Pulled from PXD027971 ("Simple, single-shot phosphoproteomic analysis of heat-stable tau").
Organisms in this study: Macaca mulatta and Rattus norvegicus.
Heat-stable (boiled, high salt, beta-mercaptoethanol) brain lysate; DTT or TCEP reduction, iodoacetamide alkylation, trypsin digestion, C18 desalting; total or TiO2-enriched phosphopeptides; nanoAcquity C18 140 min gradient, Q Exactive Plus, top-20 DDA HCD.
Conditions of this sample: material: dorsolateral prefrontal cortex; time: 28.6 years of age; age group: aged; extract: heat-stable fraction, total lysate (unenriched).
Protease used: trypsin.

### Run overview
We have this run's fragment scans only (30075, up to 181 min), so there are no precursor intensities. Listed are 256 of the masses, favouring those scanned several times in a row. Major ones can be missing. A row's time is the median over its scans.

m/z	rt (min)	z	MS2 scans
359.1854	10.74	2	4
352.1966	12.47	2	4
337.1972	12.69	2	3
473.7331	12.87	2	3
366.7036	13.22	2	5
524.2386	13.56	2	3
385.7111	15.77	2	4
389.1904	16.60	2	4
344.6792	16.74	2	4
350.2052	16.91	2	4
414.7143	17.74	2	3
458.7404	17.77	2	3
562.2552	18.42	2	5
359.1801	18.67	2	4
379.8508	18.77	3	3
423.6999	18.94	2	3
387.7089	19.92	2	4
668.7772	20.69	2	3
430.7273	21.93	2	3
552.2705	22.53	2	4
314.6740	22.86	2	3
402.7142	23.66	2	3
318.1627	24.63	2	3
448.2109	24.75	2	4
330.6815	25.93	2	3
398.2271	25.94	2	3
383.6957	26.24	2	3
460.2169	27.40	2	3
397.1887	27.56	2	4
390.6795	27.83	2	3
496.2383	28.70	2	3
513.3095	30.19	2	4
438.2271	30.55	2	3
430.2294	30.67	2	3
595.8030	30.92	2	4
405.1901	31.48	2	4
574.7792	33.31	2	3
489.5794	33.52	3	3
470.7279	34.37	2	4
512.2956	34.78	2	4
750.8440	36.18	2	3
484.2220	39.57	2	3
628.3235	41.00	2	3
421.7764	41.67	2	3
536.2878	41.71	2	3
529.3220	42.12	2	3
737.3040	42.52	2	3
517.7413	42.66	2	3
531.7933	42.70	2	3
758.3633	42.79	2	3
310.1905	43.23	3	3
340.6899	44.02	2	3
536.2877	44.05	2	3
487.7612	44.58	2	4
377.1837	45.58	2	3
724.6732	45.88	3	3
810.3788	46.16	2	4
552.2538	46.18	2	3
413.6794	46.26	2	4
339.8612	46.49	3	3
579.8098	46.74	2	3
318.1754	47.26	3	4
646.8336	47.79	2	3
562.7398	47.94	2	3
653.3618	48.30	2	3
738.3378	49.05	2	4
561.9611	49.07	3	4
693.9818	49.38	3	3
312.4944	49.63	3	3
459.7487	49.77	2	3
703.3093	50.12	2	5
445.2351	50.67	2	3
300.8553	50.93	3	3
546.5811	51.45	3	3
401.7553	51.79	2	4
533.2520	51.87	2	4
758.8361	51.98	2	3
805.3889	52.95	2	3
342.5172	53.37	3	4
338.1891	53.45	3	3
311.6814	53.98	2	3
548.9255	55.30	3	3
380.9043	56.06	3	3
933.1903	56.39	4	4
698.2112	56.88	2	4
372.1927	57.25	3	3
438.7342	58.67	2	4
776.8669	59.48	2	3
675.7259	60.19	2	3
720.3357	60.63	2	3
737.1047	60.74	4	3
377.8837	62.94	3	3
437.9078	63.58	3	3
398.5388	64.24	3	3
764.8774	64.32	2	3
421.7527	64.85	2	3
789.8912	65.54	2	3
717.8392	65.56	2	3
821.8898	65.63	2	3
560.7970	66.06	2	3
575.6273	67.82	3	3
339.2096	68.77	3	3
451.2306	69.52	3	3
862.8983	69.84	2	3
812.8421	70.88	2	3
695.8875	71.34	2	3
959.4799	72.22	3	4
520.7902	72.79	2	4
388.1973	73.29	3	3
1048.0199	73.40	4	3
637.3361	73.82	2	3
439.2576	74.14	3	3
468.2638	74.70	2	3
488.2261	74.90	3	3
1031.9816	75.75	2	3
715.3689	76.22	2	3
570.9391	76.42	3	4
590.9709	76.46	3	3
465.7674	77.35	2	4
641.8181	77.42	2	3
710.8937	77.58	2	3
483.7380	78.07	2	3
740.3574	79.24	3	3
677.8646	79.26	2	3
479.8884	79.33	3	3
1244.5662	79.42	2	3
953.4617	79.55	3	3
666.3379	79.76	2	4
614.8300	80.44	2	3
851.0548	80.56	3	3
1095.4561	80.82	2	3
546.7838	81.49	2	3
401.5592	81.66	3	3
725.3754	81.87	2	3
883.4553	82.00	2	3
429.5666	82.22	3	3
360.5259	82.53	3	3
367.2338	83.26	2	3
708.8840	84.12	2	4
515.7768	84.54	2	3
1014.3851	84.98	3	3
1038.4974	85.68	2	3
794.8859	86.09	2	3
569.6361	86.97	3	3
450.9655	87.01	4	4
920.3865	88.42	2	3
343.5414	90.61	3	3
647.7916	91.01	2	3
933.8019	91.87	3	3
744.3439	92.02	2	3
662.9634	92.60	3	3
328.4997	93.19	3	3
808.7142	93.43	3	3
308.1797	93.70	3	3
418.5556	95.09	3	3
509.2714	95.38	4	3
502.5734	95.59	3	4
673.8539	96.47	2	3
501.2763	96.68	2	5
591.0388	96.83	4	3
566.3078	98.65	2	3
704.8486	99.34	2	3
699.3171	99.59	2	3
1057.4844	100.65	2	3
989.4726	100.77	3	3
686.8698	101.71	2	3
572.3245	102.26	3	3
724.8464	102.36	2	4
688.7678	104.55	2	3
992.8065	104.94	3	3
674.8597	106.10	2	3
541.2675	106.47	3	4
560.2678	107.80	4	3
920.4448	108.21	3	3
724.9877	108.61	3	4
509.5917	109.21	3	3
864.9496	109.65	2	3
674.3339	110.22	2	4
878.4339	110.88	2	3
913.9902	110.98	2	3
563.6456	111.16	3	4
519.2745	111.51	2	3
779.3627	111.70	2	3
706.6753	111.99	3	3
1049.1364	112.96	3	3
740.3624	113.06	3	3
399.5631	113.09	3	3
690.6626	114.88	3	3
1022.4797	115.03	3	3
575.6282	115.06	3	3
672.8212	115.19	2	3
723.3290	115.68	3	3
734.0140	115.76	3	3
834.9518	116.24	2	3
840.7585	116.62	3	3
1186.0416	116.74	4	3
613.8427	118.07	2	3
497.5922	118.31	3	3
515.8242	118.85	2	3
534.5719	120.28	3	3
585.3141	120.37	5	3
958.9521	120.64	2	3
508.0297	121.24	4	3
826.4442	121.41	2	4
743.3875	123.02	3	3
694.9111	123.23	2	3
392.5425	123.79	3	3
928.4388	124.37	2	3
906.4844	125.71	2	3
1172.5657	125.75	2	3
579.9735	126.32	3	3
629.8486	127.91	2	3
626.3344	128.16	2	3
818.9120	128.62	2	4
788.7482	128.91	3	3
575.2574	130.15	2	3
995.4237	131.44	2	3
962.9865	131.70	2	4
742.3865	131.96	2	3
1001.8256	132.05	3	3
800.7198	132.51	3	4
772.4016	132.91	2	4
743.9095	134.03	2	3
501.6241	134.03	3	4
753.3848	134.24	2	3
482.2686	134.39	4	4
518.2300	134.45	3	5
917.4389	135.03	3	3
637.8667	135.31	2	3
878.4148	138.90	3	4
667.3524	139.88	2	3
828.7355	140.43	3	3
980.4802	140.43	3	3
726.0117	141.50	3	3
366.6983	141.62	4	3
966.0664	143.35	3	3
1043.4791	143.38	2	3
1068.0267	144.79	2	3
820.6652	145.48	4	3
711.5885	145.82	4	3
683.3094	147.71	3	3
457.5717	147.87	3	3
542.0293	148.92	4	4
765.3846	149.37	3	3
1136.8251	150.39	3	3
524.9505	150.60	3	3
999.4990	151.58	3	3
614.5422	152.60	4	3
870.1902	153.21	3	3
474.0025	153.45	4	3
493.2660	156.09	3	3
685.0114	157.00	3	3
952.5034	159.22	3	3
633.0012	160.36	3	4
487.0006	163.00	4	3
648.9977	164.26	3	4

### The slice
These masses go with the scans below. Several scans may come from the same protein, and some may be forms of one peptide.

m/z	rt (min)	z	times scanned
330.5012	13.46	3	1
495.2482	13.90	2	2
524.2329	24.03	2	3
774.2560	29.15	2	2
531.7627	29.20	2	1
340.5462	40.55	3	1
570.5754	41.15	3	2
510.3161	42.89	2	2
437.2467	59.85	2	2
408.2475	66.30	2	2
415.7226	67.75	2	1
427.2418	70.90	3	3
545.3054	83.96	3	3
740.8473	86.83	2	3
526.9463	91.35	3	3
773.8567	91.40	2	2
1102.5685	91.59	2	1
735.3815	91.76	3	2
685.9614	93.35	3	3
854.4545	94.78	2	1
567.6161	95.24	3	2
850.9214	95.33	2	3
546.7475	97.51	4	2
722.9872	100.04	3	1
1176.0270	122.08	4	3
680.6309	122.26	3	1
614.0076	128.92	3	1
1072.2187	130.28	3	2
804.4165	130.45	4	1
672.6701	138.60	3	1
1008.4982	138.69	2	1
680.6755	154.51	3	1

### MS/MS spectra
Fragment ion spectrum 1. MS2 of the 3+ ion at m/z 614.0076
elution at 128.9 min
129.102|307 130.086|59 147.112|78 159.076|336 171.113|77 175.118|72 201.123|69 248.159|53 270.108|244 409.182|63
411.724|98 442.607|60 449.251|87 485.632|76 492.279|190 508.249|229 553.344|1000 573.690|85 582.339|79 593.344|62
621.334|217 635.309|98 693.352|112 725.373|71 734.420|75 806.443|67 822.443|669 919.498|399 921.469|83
Sequence: DGVHVLLQGVPGDPLPAR - fairly confident
Protein: Sorting nexin-15 (SNX15, F7DG00)
Peak labels:
m/z 175.12: y1
m/z 270.11: PGD internal
m/z 409.18: b4
m/z 411.72: y8++
m/z 508.25: b5
m/z 553.34: y5
m/z 621.33: b6
m/z 734.42: b7
m/z 822.44: y8
m/z 919.50: b9

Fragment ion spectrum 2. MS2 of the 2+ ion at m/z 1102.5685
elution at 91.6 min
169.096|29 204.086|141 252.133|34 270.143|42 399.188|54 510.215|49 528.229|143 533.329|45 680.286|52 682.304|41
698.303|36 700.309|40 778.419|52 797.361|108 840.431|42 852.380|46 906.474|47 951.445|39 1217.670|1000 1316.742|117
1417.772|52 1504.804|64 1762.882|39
Sequence: ATPATEESTVPTIQSSATLATK - fairly confident
Protein: CaM kinase-like vesicle-associated protein (CAMKV, H9FZN0)
Peak labels:
m/z 169.10: PA internal
m/z 252.13: b3-H2O
m/z 270.14: b3
m/z 533.33: y5
m/z 682.30: b7-H2O
m/z 700.31: b7
m/z 778.42: y8
m/z 906.47: y9
m/z 1217.67: y12
m/z 1316.74: y13
m/z 1417.77: y14
m/z 1504.80: y15
m/z 1762.88: y17

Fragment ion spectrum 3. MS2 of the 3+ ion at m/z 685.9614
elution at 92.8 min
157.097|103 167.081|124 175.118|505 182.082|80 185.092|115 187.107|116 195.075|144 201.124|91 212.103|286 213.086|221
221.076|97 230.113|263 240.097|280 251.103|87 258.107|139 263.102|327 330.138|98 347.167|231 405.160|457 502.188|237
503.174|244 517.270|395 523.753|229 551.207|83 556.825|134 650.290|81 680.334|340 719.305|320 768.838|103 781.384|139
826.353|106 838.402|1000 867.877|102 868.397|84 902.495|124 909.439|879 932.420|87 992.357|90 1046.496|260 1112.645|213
Sequence: QEFDVM(+15.99)EDHAGTYGLGDR - confident
Protein: Microtubule-associated protein tau (MAPT, P57786)
Peak labels:
m/z 175.12: y1
m/z 230.11: a2
m/z 240.10: b2-H2O
m/z 258.11: b2
m/z 263.10: FD internal
m/z 330.14: y3-NH3
m/z 347.17: y3
m/z 502.19: b4-H2O
m/z 503.17: b4-NH3
m/z 517.27: y5
m/z 523.75: y10++
m/z 680.33: y6
m/z 719.31: y13++
m/z 768.84: y14++
m/z 781.38: y7
m/z 826.35: y15++
m/z 838.40: y8
m/z 909.44: y9
m/z 992.36: b8-H2O
m/z 1046.50: y10

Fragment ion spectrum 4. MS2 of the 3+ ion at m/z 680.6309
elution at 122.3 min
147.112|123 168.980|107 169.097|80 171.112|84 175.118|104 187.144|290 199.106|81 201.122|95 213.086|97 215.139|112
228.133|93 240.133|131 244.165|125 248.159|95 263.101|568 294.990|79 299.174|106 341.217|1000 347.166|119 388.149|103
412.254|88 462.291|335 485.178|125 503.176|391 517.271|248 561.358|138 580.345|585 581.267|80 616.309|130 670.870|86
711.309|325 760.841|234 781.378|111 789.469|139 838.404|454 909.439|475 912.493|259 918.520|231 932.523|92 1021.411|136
Relative to scan 3, the neutral mass is about 15.99 Da lighter. Recurring here: that scan's y1, y3, y5, y7, y8 and y9. Shifted by that mass, divided by the ion's charge: that scan's y13++ to 711.31, y14++ to 760.84.
Sequence: QEFDVMEDHAGTYGLGDR - confident
Protein: Microtubule-associated protein tau (MAPT, P57786)
Peak labels:
m/z 175.12: y1
m/z 228.13: GLG internal
m/z 347.17: y3
m/z 388.15: b3-NH3
m/z 503.18: b4-NH3
m/z 517.27: y5
m/z 581.27: y11++
m/z 711.31: y13++
m/z 760.84: y14++
m/z 781.38: y7
m/z 838.40: y8
m/z 909.44: y9

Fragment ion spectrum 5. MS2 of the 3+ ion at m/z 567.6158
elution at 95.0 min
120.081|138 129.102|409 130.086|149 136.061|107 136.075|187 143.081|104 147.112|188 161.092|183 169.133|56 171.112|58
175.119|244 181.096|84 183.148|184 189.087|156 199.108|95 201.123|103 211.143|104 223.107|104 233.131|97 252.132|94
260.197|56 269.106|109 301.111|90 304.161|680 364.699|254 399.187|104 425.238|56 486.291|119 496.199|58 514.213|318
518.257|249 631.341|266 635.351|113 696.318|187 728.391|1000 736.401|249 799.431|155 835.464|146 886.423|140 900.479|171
Sequence: STPTAEDVTAPLVDER - confident
Protein: Microtubule-associated protein tau (MAPT, P57786)
Peak labels:
m/z 161.09: a2
m/z 171.11: TP-CO internal
m/z 175.12: y1
m/z 181.10: TP-H2O internal
m/z 183.15: PL-CO internal
m/z 189.09: b2
m/z 199.11: TP internal
m/z 201.12: VT internal
m/z 211.14: PL internal
m/z 304.16: y2
m/z 364.70: y6++
m/z 399.19: PTAE internal
m/z 425.24: PLVD internal
m/z 514.21: PTAED internal
m/z 518.26: y4
m/z 631.34: y5
m/z 728.39: y6
m/z 799.43: y7
m/z 900.48: y8

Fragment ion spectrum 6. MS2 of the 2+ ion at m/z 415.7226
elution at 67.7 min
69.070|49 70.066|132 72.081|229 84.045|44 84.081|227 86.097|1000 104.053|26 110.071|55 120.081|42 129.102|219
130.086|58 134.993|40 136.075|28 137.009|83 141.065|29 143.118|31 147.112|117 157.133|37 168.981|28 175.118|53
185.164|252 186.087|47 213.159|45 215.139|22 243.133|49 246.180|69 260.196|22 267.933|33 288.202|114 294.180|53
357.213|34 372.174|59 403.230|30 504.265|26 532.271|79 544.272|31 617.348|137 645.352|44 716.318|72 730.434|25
Sequence: GGALEDLR - fairly confident
Protein: Amyloid beta A4 protein-binding family A member 1 (APBA1, H9FTT1)
Peak labels:
m/z 84.05: E-H2O immonium
m/z 86.10: L/I immonium
m/z 175.12: y1
m/z 186.09: b3
m/z 288.20: y2
m/z 403.23: y3
m/z 532.27: y4
m/z 645.35: y5

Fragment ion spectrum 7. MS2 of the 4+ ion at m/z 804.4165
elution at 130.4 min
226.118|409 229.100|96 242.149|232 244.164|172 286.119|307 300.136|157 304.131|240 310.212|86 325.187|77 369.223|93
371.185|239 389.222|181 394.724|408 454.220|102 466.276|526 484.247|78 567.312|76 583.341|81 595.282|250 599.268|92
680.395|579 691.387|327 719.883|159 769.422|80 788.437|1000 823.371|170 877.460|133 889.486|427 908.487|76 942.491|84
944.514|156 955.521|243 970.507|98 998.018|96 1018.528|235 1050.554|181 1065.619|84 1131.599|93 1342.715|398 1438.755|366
Sequence: LQEPLVPMAAPMPQSGPQPNLETPPQPPPR - fairly confident
Protein: Synaptojanin-1 (SYNJ1, A0A5F7ZPS5)
Peak labels:
m/z 226.12: PQ internal
m/z 229.10: PM internal
m/z 242.15: b2
m/z 300.14: PMA internal
m/z 310.21: PLV internal
m/z 325.19: PNL internal
m/z 369.22: y3
m/z 394.72: y7++
m/z 466.28: y4
m/z 595.28: PQSGPQ internal
m/z 599.27: PMAAPM internal
m/z 680.40: b6
m/z 691.39: y6
m/z 788.44: y7
m/z 889.49: y8
m/z 908.49: b8
m/z 1018.53: y9
m/z 1050.55: b10
m/z 1131.60: y10
m/z 1342.72: y12

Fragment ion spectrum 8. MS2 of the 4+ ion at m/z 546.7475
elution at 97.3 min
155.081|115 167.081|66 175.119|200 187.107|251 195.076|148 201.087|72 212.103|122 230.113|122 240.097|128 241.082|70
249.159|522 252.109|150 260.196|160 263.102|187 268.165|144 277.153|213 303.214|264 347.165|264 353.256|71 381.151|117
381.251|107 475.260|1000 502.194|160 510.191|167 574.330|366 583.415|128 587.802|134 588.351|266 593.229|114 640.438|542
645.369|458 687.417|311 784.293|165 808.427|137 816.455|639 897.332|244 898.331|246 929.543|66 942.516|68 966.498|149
Compared with scan 3, the neutral mass is about 128.10 Da heavier. Shifted by that mass: that scan's y1 to 303.21 (y2 here), y3 to 475.26 (y4 here), y5 to 645.37 (y6 here), y6 to 808.43 (y7 here), y8 to 966.50 (y9 here).
Sequence: QEFDVM(+15.99)EDHAGTYGLGDRK - fairly confident
Protein: Microtubule-associated protein tau (MAPT, P57786)
Peak labels:
m/z 230.11: a2
m/z 240.10: b2-H2O
m/z 241.08: b2-NH3
m/z 303.21: y2
m/z 475.26: y4
m/z 502.19: b4-H2O
m/z 587.80: y11++
m/z 588.35: y5
m/z 645.37: y6
m/z 808.43: y7
m/z 966.50: y9
Apparently also in the isolation window: HNEETGDNVGPLIIK (3+, m/z 545.95): b2 252.11, y2 260.20, b3 381.15, b4 510.19, y5 583.42, y6 640.44, b8 897.33

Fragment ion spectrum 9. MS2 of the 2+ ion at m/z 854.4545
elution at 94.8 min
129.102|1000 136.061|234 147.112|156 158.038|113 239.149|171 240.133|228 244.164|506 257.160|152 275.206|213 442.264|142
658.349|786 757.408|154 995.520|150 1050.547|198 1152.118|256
Sequence: IGSLDNITHVPGGGN(+0.98)KK - fairly confident
Protein: Microtubule-associated protein tau (MAPT, P57786)
Peak labels:
m/z 129.10: y1-H2O
m/z 147.11: y1
m/z 240.13: b3-H2O
m/z 275.21: y2
m/z 658.35: y7
m/z 757.41: y8
m/z 995.52: y10
m/z 1050.55: b10

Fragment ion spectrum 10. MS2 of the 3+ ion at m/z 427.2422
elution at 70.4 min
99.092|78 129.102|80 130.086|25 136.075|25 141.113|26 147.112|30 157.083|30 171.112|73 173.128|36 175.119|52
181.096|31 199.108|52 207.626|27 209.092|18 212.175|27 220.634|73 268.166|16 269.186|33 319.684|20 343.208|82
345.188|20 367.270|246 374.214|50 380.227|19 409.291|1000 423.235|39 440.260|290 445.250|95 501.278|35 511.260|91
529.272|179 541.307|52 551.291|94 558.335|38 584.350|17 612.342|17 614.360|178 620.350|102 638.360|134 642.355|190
Sequence: SRTPSLPTPPAR - confident
Protein: Microtubule-associated protein tau (MAPT, P57786)
Peak labels:
m/z 175.12: y1
m/z 220.63: y4++
m/z 319.68: y6++
m/z 343.21: y3
m/z 345.19: b3
m/z 423.24: y4-NH3
m/z 440.26: y4
m/z 501.28: a5
m/z 511.26: b5-H2O
m/z 529.27: b5
m/z 541.31: y5
m/z 614.36: a6
m/z 620.35: y6-H2O
m/z 638.36: y6
m/z 642.36: b6

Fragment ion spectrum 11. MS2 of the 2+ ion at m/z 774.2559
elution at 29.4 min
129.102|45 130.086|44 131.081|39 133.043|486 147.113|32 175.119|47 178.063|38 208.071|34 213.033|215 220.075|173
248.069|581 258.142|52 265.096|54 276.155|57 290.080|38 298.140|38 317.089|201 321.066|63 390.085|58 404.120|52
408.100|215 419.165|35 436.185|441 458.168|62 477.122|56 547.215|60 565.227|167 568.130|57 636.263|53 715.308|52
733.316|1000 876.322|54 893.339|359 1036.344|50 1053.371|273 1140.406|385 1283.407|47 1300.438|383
Sequence: SC(+57.02)C(+57.02)SC(+57.02)C(+57.02)PAEC(+57.02)EK - confident
Protein: Metallothionein (MT3, F7C8V1)
Peak labels:
m/z 129.10: y1-H2O
m/z 130.09: y1-NH3
m/z 133.04: C(cam) immonium
m/z 147.11: y1
m/z 220.08: a2
m/z 248.07: b2
m/z 258.14: y2-H2O
m/z 276.16: y2
m/z 290.08: EC(+57.02) internal
m/z 298.14: PAE internal
m/z 321.07: C(+57.02)C(+57.02) internal
m/z 390.09: b3-H2O
m/z 408.10: b3
m/z 436.19: y3
m/z 458.17: C(+57.02)PAE internal
m/z 477.12: b4-H2O
m/z 547.22: y4-H2O
m/z 565.23: y4
m/z 568.13: C(+57.02)C(+57.02)SC(+57.02) internal
m/z 636.26: y5
m/z 715.31: y6-H2O
m/z 733.32: y6
m/z 876.32: y7-NH3
m/z 893.34: y7
m/z 1036.34: y8-NH3
m/z 1053.37: y8
m/z 1140.41: y9
m/z 1283.41: y10-NH3
m/z 1300.44: y10

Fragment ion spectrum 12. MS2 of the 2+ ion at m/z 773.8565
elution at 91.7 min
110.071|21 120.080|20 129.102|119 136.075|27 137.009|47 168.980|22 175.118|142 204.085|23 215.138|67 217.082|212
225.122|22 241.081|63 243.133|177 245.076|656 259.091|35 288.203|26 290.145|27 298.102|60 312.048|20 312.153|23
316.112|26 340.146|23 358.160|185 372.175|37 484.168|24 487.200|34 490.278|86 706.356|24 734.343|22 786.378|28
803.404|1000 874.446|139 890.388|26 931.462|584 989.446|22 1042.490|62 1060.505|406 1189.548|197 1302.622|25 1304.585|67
Sequence: DELEEGAPSEAMLR - confident
Protein: Neuroendocrine convertase 1 (EGK_16709, G7MVG7)
Peak labels:
m/z 175.12: y1
m/z 215.14: EL-CO internal
m/z 217.08: a2
m/z 225.12: EL-H2O internal
m/z 241.08: EE-H2O internal
m/z 243.13: EL internal
m/z 245.08: b2
m/z 259.09: EE internal
m/z 288.20: y2
m/z 298.10: EEG-H2O internal
m/z 316.11: EEG internal
m/z 340.15: b3-H2O
m/z 358.16: b3
m/z 372.18: ELE internal
m/z 487.20: b4
m/z 490.28: y4
m/z 706.36: y6
m/z 786.38: y7-NH3
m/z 803.40: y7
m/z 874.45: y8
m/z 931.46: y9
m/z 1042.49: y10-H2O
m/z 1060.51: y10
m/z 1189.55: y11
m/z 1302.62: y12

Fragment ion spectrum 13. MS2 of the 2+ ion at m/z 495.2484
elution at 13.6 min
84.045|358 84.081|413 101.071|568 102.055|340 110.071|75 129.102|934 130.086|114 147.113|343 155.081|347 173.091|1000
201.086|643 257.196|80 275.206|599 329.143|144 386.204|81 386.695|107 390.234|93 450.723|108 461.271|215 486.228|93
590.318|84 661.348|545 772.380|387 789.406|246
Sequence: AEQAEADKK - confident
Protein: Tropomyosin 1 (TPM1, F7GV63) (or a close relative)
Peak labels:
m/z 84.05: E-H2O immonium
m/z 84.08: K-NH3 immonium
m/z 101.07: Q immonium
m/z 102.06: E immonium
m/z 129.10: y1-H2O
m/z 130.09: y1-NH3
m/z 147.11: y1
m/z 173.09: a2
m/z 201.09: b2
m/z 257.20: y2-H2O
m/z 275.21: y2
m/z 329.14: b3
m/z 386.20: y7-H2O++
m/z 386.70: y7-NH3++
m/z 390.23: y3
m/z 450.72: y8-H2O++
m/z 461.27: y4
m/z 590.32: y5
m/z 661.35: y6
m/z 772.38: y7-NH3
m/z 789.41: y7

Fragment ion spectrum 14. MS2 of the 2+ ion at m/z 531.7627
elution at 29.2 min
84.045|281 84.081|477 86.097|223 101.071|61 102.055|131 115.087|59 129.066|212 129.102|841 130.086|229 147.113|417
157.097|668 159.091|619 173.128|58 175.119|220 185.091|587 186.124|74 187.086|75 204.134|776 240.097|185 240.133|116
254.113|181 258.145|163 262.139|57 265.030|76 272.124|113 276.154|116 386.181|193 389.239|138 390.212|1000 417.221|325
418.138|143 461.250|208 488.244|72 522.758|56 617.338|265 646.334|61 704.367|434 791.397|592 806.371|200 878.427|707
Sequence: SPSSSSIGGQR - confident
Protein: Neuroendocrine convertase 1 (EGK_16709, G7MVG7)
Peak labels:
m/z 84.05: Q-NH3 immonium
m/z 86.10: L/I immonium
m/z 101.07: Q immonium
m/z 157.10: a2
m/z 175.12: y1
m/z 185.09: b2
m/z 240.13: SIG-H2O internal
m/z 254.11: b3-H2O
m/z 258.15: SIG internal
m/z 272.12: b3
m/z 417.22: y4
m/z 488.24: y10++
m/z 522.76: precursor-H2O++
m/z 617.34: y6
m/z 704.37: y7
m/z 791.40: y8
m/z 878.43: y9
Apparently also in the isolation window: EQC(+57.02)EQLEK (2+, m/z 532.24): y1 147.11, y2 276.15, y3 389.24, b3 418.14, y5 646.33, y6 806.37

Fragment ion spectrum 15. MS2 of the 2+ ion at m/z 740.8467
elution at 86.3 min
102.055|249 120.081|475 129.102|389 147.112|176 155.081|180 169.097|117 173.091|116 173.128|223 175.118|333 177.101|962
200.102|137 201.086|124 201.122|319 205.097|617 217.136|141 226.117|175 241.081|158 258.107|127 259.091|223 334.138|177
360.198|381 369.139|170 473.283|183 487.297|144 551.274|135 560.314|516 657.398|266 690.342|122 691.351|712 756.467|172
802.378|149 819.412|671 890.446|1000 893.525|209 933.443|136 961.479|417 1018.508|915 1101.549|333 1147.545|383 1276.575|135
Sequence: GFEEGAAQMSLGQR - confident
Protein: Peptidyl-prolyl cis-trans isomerase FKBP1B (Fkbp1b, P97534, Rattus norvegicus)
Peak labels:
m/z 102.06: E immonium
m/z 120.08: F immonium
m/z 173.13: SL-CO internal
m/z 175.12: y1
m/z 177.10: a2
m/z 200.10: AQ internal
m/z 201.12: SL internal
m/z 205.10: b2
m/z 241.08: EE-H2O internal
m/z 258.11: EGA internal
m/z 259.09: EE internal
m/z 334.14: b3
m/z 360.20: y3
m/z 473.28: y4
m/z 560.31: y5
m/z 691.35: y6
m/z 802.38: y7-NH3
m/z 819.41: y7
m/z 890.45: y8
m/z 961.48: y9
m/z 1018.51: y10
m/z 1147.55: y11
m/z 1276.58: y12

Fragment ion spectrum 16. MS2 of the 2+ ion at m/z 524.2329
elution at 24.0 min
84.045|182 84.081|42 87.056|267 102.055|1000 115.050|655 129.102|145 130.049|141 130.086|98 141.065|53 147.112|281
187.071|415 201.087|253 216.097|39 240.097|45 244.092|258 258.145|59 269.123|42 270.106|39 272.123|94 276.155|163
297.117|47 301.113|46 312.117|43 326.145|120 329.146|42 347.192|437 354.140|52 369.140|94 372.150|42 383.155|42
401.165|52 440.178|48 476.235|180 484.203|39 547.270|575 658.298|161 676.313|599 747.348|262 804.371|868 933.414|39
Sequence: GGEGAEAEAEK - confident
Protein: Metallothionein (MT3, F7C8V1)
Peak labels:
m/z 84.05: E-H2O immonium
m/z 84.08: K-NH3 immonium
m/z 87.06: a2
m/z 102.06: E immonium
m/z 115.05: b2
m/z 129.10: y1-H2O
m/z 130.09: y1-NH3
m/z 147.11: y1
m/z 187.07: GE internal
m/z 201.09: AE internal
m/z 216.10: a3
m/z 244.09: b3
m/z 258.15: y2-H2O
m/z 272.12: AEA internal
m/z 276.16: y2
m/z 301.11: b4
m/z 329.15: GAEA internal
m/z 347.19: y3
m/z 354.14: b5-H2O
m/z 372.15: b5
m/z 401.17: AEAE internal
m/z 476.24: y4
m/z 547.27: y5
m/z 658.30: y6-H2O
m/z 676.31: y6
m/z 747.35: y7
m/z 804.37: y8
m/z 933.41: y9

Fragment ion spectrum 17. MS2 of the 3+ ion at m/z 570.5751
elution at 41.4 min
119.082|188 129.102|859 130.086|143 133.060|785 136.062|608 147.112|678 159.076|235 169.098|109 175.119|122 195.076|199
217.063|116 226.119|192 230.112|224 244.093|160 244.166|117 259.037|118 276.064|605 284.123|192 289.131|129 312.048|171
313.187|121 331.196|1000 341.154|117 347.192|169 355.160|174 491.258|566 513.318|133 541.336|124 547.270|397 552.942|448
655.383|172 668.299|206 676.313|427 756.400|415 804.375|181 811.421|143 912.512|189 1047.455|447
Against scan 16, the neutral mass is about 662.25 Da heavier. Shared peaks include scan 16's y1, y3, y5, y6 and y8.
Sequence: DC(+57.02)VC(+57.02)KGGEGAEAEAEK - confident
Protein: Metallothionein (MT3, F7C8V1)
Peak labels:
m/z 129.10: y1-H2O
m/z 130.09: y1-NH3
m/z 147.11: y1
m/z 244.09: GGE internal
m/z 276.06: b2
m/z 347.19: y3
m/z 547.27: y5
m/z 668.30: y13++
m/z 676.31: y6
m/z 804.38: y8
m/z 1047.46: y11

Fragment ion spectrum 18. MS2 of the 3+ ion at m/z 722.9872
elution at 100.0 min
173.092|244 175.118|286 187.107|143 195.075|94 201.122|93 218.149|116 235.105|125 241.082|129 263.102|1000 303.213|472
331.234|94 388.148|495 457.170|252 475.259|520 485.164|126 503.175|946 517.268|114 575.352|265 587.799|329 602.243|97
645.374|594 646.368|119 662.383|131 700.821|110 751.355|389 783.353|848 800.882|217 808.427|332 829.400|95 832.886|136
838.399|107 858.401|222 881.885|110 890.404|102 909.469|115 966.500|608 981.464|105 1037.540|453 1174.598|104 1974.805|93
Against scan 8, this peptide measures about 17.02 Da lighter. The peaks in common include that scan's y2, y4, y6, y7, y9 and y11++.
Sequence: (-17.03)-QEFDVM(+15.99)EDHAGTYGLGDRK - confident
Protein: Microtubule-associated protein tau (MAPT, P57786)
Peak labels:
m/z 235.11: FD-CO internal
m/z 241.08: b2
m/z 263.10: FD internal
m/z 303.21: y2
m/z 388.15: b3
m/z 475.26: y4
m/z 485.16: b4-H2O
m/z 503.18: b4
m/z 587.80: y11++
m/z 602.24: b5
m/z 645.37: y6
m/z 700.82: y13-H2O++
m/z 751.36: y14-CH4SO++
m/z 783.35: y14++
m/z 800.88: y15-CH4SO++
m/z 808.43: y7
m/z 832.89: y15++
m/z 858.40: y16-CH4SO++
m/z 881.89: y16-NH3++
m/z 890.40: y16++
m/z 909.47: y8
m/z 966.50: y9
m/z 1037.54: y10
m/z 1174.60: y11

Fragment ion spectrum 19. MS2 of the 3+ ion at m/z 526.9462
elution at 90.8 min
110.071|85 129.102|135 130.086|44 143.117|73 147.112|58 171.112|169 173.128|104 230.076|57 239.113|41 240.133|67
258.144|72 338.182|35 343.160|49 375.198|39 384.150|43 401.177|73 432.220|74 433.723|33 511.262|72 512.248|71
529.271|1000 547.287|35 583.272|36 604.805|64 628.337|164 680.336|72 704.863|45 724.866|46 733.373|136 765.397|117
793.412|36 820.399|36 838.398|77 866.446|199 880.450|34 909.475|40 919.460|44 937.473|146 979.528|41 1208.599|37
Compared with scan 9, this peptide measures about 129.08 Da lighter. Shared peaks include scan 9's y1. Moved by the same mass: scan 9's y7 to 529.27 (y6 here), y8 to 628.34 (y7 here), y10 to 866.45 (y9 here).
Sequence: IGSLDNITHVPGGGNK - confident
Protein: Microtubule-associated protein tau (MAPT, P57786)
Peak labels:
m/z 110.07: H immonium
m/z 129.10: y1-H2O
m/z 130.09: y1-NH3
m/z 143.12: a2
m/z 147.11: y1
m/z 171.11: b2
m/z 230.08: DN internal
m/z 239.11: TH internal
m/z 240.13: b3-H2O
m/z 258.14: b3
m/z 338.18: THV internal
m/z 343.16: LDN internal
m/z 375.20: y4
m/z 432.22: y5
m/z 433.72: y9++
m/z 512.25: y6-NH3
m/z 529.27: y6
m/z 547.29: y11++
m/z 583.27: b6-NH3
m/z 604.81: y12++
m/z 628.34: y7
m/z 704.86: y14++
m/z 724.87: y15-NH3++
m/z 733.37: y15++
m/z 765.40: y8
m/z 866.45: y9
m/z 979.53: y10
m/z 1208.60: y12

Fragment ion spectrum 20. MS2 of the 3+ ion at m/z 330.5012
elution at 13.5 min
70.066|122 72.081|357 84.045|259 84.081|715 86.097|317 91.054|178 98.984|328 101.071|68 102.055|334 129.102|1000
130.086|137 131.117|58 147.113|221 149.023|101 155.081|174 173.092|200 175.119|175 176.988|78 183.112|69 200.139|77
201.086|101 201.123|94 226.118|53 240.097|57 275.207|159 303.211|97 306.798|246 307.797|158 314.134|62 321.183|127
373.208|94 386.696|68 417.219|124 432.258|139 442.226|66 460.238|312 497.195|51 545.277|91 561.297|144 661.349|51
Same neutral mass as scan 13, in a different charge state and at about the same time. The peaks in common include scan 13's b2, y1, y2 and y6.
Sequence: AEQAEADKK - fairly confident
Protein: Tropomyosin 1 (TPM1, F7GV63) (or a close relative)
Peak labels:
m/z 84.05: E-H2O immonium
m/z 84.08: K-NH3 immonium
m/z 101.07: Q immonium
m/z 102.06: E immonium
m/z 129.10: y1-H2O
m/z 130.09: y1-NH3
m/z 147.11: y1
m/z 173.09: a2
m/z 201.09: b2
m/z 275.21: y2
m/z 373.21: y3-NH3
m/z 386.70: y7-NH3++
m/z 661.35: y6

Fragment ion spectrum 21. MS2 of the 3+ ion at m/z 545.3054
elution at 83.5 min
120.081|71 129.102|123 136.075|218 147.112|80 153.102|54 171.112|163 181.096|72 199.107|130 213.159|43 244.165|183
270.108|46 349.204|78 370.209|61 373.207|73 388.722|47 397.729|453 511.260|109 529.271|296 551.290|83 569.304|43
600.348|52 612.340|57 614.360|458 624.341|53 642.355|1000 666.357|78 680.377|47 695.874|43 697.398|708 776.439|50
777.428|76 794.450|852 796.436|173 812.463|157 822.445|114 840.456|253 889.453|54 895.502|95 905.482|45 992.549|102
Relative to scan 10, the neutral mass is about 354.19 Da heavier. The peaks in common include that scan's b5 and b6. Shifted by that mass, divided by the ion's charge: that scan's y3 to 697.40 (y6 here), y4 to 794.45 (y7 here), y4++ to 397.73 (y7++ here), y5 to 895.50 (y8 here), y6 to 992.55 (y9 here).
Sequence: SRTPSLPTPPAREPK - confident
Protein: Microtubule-associated protein tau (MAPT, P57786)
Peak labels:
m/z 129.10: y1-H2O
m/z 147.11: y1
m/z 171.11: TP-CO internal
m/z 181.10: TP-H2O internal
m/z 199.11: TP internal
m/z 244.17: y2
m/z 349.20: y6++
m/z 370.21: b7++
m/z 373.21: y3
m/z 388.72: y7-H2O++
m/z 397.73: y7++
m/z 511.26: b5-H2O
m/z 529.27: b5
m/z 551.29: PPARE internal
m/z 600.35: y5
m/z 614.36: a6
m/z 624.34: b6-H2O
m/z 642.36: b6
m/z 680.38: y6-NH3
m/z 695.87: b13++
m/z 697.40: y6
m/z 776.44: y7-H2O
m/z 777.43: y7-NH3
m/z 794.45: y7
m/z 812.46: a8
m/z 822.45: b8-H2O
m/z 840.46: b8
m/z 895.50: y8
m/z 992.55: y9

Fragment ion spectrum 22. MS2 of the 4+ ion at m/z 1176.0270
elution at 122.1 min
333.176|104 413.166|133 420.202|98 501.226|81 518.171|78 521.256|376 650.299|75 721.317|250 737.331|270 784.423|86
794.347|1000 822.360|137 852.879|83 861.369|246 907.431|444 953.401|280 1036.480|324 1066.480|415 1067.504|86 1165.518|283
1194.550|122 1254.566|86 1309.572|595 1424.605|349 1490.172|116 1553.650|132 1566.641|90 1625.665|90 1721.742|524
Sequence: no confident match

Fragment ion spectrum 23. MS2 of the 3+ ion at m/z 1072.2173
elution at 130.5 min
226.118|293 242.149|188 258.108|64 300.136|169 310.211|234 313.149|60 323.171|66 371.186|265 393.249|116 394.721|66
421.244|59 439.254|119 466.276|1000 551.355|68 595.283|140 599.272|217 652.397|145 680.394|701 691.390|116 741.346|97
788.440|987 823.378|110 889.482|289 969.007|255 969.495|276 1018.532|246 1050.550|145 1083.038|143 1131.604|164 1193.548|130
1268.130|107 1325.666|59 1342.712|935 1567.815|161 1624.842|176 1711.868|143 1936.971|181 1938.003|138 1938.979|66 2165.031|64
Same neutral mass as scan 7, at another charge and at about the same time. Recurring here: that scan's y4, y6, y7, y7++, y8, y9, y10 and y12.
Sequence: LQEPLVPMAAPMPQSGPQPNLETPPQPPPR - confident
Protein: Synaptojanin-1 (SYNJ1, A0A5F7ZPS5)
Peak labels:
m/z 226.12: PQ internal
m/z 242.15: b2
m/z 258.11: QE internal
m/z 300.14: PMA internal
m/z 310.21: PLV internal
m/z 313.15: PQS internal
m/z 323.17: PQP internal
m/z 371.19: b3
m/z 394.72: y7++
m/z 439.25: EPLV internal
m/z 466.28: y4
m/z 595.28: PQSGPQ internal
m/z 652.40: a6
m/z 680.39: b6
m/z 691.39: y6
m/z 788.44: y7
m/z 889.48: y8
m/z 969.01: y18++
m/z 1018.53: y9
m/z 1050.55: b10
m/z 1083.04: y20++
m/z 1131.60: y10
m/z 1268.13: y24++
m/z 1325.67: y12-NH3
m/z 1342.71: y12
m/z 1567.82: y14
m/z 1624.84: y15
m/z 1711.87: y16
m/z 1936.97: y18

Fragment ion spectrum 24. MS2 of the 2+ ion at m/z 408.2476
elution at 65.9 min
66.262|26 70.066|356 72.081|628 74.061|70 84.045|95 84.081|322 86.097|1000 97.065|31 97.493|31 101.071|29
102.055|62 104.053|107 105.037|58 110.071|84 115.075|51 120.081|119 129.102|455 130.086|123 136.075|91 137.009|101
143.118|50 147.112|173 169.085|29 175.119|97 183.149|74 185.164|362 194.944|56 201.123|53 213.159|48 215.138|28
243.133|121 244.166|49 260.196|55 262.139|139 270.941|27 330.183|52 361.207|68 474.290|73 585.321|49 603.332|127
Sequence: VIELVDK - confident
Protein: Mitochondrial proton/calcium exchanger protein (LETM1, H9FUB2)
Peak labels:
m/z 72.08: V immonium
m/z 84.05: E-H2O immonium
m/z 84.08: K-NH3 immonium
m/z 86.10: L/I immonium
m/z 102.06: E immonium
m/z 129.10: y1-H2O
m/z 130.09: y1-NH3
m/z 147.11: y1
m/z 185.16: a2
m/z 213.16: b2
m/z 215.14: IE-CO internal
m/z 243.13: IE internal
m/z 262.14: y2
m/z 361.21: y3
m/z 474.29: y4
m/z 585.32: y5-H2O
m/z 603.33: y5

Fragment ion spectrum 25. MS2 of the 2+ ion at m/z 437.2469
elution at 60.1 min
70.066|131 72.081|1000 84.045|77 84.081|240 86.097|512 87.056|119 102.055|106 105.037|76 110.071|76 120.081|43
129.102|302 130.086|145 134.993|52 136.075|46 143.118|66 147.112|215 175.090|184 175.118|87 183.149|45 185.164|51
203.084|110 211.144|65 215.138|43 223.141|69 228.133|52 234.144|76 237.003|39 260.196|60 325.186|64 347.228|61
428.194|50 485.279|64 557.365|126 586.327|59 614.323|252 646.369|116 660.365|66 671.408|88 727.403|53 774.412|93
Sequence: VCNPIISK - confident
Protein: Heat shock-related 70 kDa protein 2 (EGK_18284, A0A8J8XFG6)
Peak labels:
m/z 70.07: P immonium
m/z 72.08: V immonium
m/z 84.08: K-NH3 immonium
m/z 86.10: L/I immonium
m/z 87.06: N immonium
m/z 129.10: y1-H2O
m/z 130.09: y1-NH3
m/z 147.11: y1
m/z 175.09: a2
m/z 183.15: PI-CO internal
m/z 203.08: b2
m/z 211.14: PI internal
m/z 234.14: y2
m/z 325.19: NPI internal
m/z 347.23: y3
m/z 428.19: CNPI internal
m/z 557.37: y5
m/z 671.41: y6
m/z 774.41: y7

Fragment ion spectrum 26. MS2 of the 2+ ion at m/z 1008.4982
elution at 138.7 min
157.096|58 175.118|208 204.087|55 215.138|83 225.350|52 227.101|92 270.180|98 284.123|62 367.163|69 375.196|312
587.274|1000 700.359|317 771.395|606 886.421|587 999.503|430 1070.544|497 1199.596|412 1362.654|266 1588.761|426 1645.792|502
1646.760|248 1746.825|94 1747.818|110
Sequence: GVLTGPEYEALDALPDAER - confident
Protein: Nucleolar protein 3 (NOL3, F6UJ43)
Peak labels:
m/z 157.10: b2
m/z 175.12: y1
m/z 215.14: LT internal
m/z 227.10: PE internal
m/z 270.18: b3
m/z 284.12: GPE internal
m/z 375.20: y3
m/z 587.27: y5
m/z 700.36: y6
m/z 771.40: y7
m/z 886.42: y8
m/z 999.50: y9
m/z 1070.54: y10
m/z 1199.60: y11
m/z 1362.65: y12
m/z 1588.76: y14
m/z 1746.83: y16
m/z 1747.82: y16 isotope

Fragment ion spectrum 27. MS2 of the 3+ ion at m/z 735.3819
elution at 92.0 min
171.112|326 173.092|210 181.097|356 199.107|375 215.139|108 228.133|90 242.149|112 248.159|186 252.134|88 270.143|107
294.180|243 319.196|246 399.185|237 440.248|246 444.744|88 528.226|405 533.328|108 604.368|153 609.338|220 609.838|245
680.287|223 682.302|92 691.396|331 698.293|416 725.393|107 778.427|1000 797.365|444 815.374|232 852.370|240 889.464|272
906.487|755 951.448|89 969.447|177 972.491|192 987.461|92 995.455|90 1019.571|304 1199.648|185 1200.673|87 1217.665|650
Same neutral mass as scan 2, at another charge and at about the same time. The peaks in common include that scan's b3, y5, y8, y9 and y12.
Sequence: ATPATEESTVPTIQSSATLATK - confident
Protein: CaM kinase-like vesicle-associated protein (CAMKV, H9FZN0)
Peak labels:
m/z 171.11: TP-CO internal
m/z 173.09: b2
m/z 181.10: TP-H2O internal
m/z 199.11: TP internal
m/z 215.14: TI internal
m/z 242.15: a3
m/z 248.16: y2
m/z 252.13: b3-H2O
m/z 270.14: b3
m/z 319.20: y3
m/z 399.19: PATE internal
m/z 440.25: PTIQ internal
m/z 444.74: y9-H2O++
m/z 528.23: PATEE internal
m/z 533.33: y5
m/z 604.37: y6
m/z 609.34: y12++
m/z 609.84: y12++ isotope
m/z 682.30: b7-H2O
m/z 691.40: y7
m/z 778.43: y8
m/z 889.46: y9-NH3
m/z 906.49: y9
m/z 969.45: b10-H2O
m/z 987.46: b10
m/z 1019.57: y10
m/z 1217.67: y12

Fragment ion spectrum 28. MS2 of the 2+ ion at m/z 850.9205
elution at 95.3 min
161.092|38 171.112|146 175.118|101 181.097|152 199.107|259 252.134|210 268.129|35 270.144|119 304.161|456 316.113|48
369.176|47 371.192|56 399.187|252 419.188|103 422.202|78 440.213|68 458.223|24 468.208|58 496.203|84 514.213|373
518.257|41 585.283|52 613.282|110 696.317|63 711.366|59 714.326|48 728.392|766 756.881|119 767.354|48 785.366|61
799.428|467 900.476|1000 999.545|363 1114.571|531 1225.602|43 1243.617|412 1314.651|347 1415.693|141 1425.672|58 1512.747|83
Same neutral mass as scan 5, in a different charge state and at about the same time. Shared peaks include that scan's y1, y2, y4, y6, y7 and y8.
Sequence: STPTAEDVTAPLVDER - confident
Protein: Microtubule-associated protein tau (MAPT, P57786)
Peak labels:
m/z 161.09: a2
m/z 171.11: TP-CO internal
m/z 175.12: y1
m/z 181.10: TP-H2O internal
m/z 199.11: TP internal
m/z 252.13: PTA-H2O internal
m/z 268.13: b3-H2O
m/z 270.14: PTA internal
m/z 304.16: y2
m/z 316.11: AED internal
m/z 369.18: b4-H2O
m/z 371.19: TPTA internal
m/z 399.19: PTAE internal
m/z 419.19: y3
m/z 440.21: b5-H2O
m/z 458.22: b5
m/z 514.21: PTAED internal
m/z 518.26: y4
m/z 613.28: PTAEDV internal
m/z 711.37: y6-NH3
m/z 728.39: y6
m/z 756.88: y14++
m/z 799.43: y7
m/z 900.48: y8
m/z 999.55: y9
m/z 1114.57: y10
m/z 1225.60: y11-H2O
m/z 1243.62: y11
m/z 1314.65: y12
m/z 1415.69: y13
m/z 1512.75: y14

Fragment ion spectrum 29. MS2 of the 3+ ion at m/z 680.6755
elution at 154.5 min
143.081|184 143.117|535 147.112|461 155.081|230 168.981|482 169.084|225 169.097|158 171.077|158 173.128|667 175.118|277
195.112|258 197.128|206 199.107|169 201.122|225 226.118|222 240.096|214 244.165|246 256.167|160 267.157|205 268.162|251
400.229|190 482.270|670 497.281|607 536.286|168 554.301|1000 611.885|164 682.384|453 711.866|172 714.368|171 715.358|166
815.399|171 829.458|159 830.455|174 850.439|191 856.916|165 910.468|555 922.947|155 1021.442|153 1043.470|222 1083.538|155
Sequence: none found

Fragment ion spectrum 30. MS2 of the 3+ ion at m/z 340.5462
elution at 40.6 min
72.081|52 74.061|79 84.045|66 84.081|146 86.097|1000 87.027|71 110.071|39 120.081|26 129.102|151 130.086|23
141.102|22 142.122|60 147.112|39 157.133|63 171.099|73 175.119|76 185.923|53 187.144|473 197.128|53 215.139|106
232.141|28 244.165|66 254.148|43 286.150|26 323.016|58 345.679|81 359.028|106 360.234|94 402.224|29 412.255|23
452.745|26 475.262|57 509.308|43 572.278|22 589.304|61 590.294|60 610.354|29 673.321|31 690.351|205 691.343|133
Sequence: IPAKTPPAPK - confident
Protein: Microtubule-associated protein tau (MAPT, P57786)
Peak labels:
m/z 74.06: y1++
m/z 84.08: K-NH3 immonium
m/z 86.10: L/I immonium
m/z 129.10: y1-H2O
m/z 130.09: y1-NH3
m/z 147.11: y1
m/z 197.13: b4-NH3++
m/z 244.17: y2
m/z 412.26: y4
m/z 509.31: y5
m/z 610.35: y6

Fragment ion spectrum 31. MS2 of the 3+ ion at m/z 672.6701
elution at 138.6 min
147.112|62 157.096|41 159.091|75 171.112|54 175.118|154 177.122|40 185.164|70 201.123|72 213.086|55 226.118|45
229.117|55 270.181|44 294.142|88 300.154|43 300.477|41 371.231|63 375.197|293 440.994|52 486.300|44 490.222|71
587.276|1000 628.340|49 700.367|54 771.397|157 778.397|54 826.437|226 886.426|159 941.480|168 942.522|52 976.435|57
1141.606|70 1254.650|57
Same neutral mass as scan 26, in a different charge state and at about the same time. The peaks in common include that scan's b2, b3, y1, y3, y5, y6, y7 and y8.
Sequence: GVLTGPEYEALDALPDAER - confident
Protein: Nucleolar protein 3 (NOL3, F6UJ43)
Peak labels:
m/z 157.10: b2
m/z 175.12: y1
m/z 201.12: LD-CO internal
m/z 213.09: PD internal
m/z 229.12: LD internal
m/z 270.18: b3
m/z 294.14: y5++
m/z 300.15: ALD internal
m/z 371.23: b4
m/z 375.20: y3
m/z 490.22: y4
m/z 587.28: y5
m/z 700.37: y6
m/z 771.40: y7
m/z 886.43: y8

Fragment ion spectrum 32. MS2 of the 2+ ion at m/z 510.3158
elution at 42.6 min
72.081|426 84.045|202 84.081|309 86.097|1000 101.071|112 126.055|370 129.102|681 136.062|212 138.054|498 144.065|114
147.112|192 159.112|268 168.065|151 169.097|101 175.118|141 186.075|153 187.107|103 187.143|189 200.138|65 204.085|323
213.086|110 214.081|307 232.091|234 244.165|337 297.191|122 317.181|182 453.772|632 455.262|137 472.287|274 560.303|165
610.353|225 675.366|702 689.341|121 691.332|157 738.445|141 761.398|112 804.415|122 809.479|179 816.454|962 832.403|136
The same neutral mass as scan 30, in a different charge state, but 2 min later. Recurring here: scan 30's y1, y2 and y6.
Sequence: IPAKTPPAPK - confident
Protein: Microtubule-associated protein tau (MAPT, P57786)
Peak labels:
m/z 84.08: K-NH3 immonium
m/z 86.10: L/I immonium
m/z 129.10: y1-H2O
m/z 147.11: y1
m/z 244.17: y2
m/z 297.19: y3-H2O
m/z 453.77: y9++
m/z 610.35: y6
m/z 738.45: y7
m/z 809.48: y8

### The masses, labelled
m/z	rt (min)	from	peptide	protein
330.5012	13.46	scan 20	AEQAEADKK	TPM1 (or a close relative)
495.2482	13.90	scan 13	AEQAEADKK	TPM1 (or a close relative)
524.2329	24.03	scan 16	GGEGAEAEAEK	MT3
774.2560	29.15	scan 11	SC(+57.02)C(+57.02)SC(+57.02)C(+57.02)PAEC(+57.02)EK	MT3
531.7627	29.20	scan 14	SPSSSSIGGQR	Neuroendocrine convertase 1 (G7MVG7)
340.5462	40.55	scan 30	IPAKTPPAPK	MAPT
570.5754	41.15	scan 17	DC(+57.02)VC(+57.02)KGGEGAEAEAEK	MT3
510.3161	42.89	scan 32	IPAKTPPAPK	MAPT
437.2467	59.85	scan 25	VCNPIISK	Heat shock-related 70 kDa protein 2 (A0A8J8XFG6)
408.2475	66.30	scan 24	VIELVDK	LETM1
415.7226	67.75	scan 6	GGALEDLR	APBA1
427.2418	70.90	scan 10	SRTPSLPTPPAR	MAPT
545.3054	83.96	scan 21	SRTPSLPTPPAREPK	MAPT
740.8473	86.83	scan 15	GFEEGAAQMSLGQR	Fkbp1b
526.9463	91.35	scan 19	IGSLDNITHVPGGGNK	MAPT
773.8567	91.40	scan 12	DELEEGAPSEAMLR	Neuroendocrine convertase 1 (G7MVG7)
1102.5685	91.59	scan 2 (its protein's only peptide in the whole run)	ATPATEESTVPTIQSSATLATK	CAMKV (rests on one peptide)
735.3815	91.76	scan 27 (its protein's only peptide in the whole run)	ATPATEESTVPTIQSSATLATK	CAMKV (rests on one peptide)
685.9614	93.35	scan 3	QEFDVM(+15.99)EDHAGTYGLGDR	MAPT
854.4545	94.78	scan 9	IGSLDNITHVPGGGN(+0.98)KK	MAPT
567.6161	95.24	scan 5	STPTAEDVTAPLVDER	MAPT
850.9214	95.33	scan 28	STPTAEDVTAPLVDER	MAPT
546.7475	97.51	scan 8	QEFDVM(+15.99)EDHAGTYGLGDRK	MAPT
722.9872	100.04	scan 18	(-17.03)-QEFDVM(+15.99)EDHAGTYGLGDRK	MAPT
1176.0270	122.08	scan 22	unassigned	-
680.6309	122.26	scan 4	QEFDVMEDHAGTYGLGDR	MAPT
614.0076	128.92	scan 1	DGVHVLLQGVPGDPLPAR	SNX15
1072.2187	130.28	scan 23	LQEPLVPMAAPMPQSGPQPNLETPPQPPPR	SYNJ1
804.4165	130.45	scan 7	LQEPLVPMAAPMPQSGPQPNLETPPQPPPR	SYNJ1
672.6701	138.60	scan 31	GVLTGPEYEALDALPDAER	NOL3
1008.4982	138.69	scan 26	GVLTGPEYEALDALPDAER	NOL3
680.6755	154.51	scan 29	unassigned	-

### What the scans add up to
- Scans 3, 4, 5, 8, 9, 10, 18, 19, 21, 28, 30 and 32: 8 peptides of Microtubule-associated protein tau (MAPT, P57786). These scans cover residues 6-24, 68-83, 171-180, 228-242 and 372-388 of its 459 residues.
- Scans 11, 16 and 17: 3 peptides of Metallothionein (MT3, F7C8V1). These scans cover residues 33-44 and 48-63 of its 68 residues.
- Scans 12 and 14: 2 peptides of Neuroendocrine convertase 1 (EGK_16709, G7MVG7). These scans cover residues 645-669 of its 753 residues.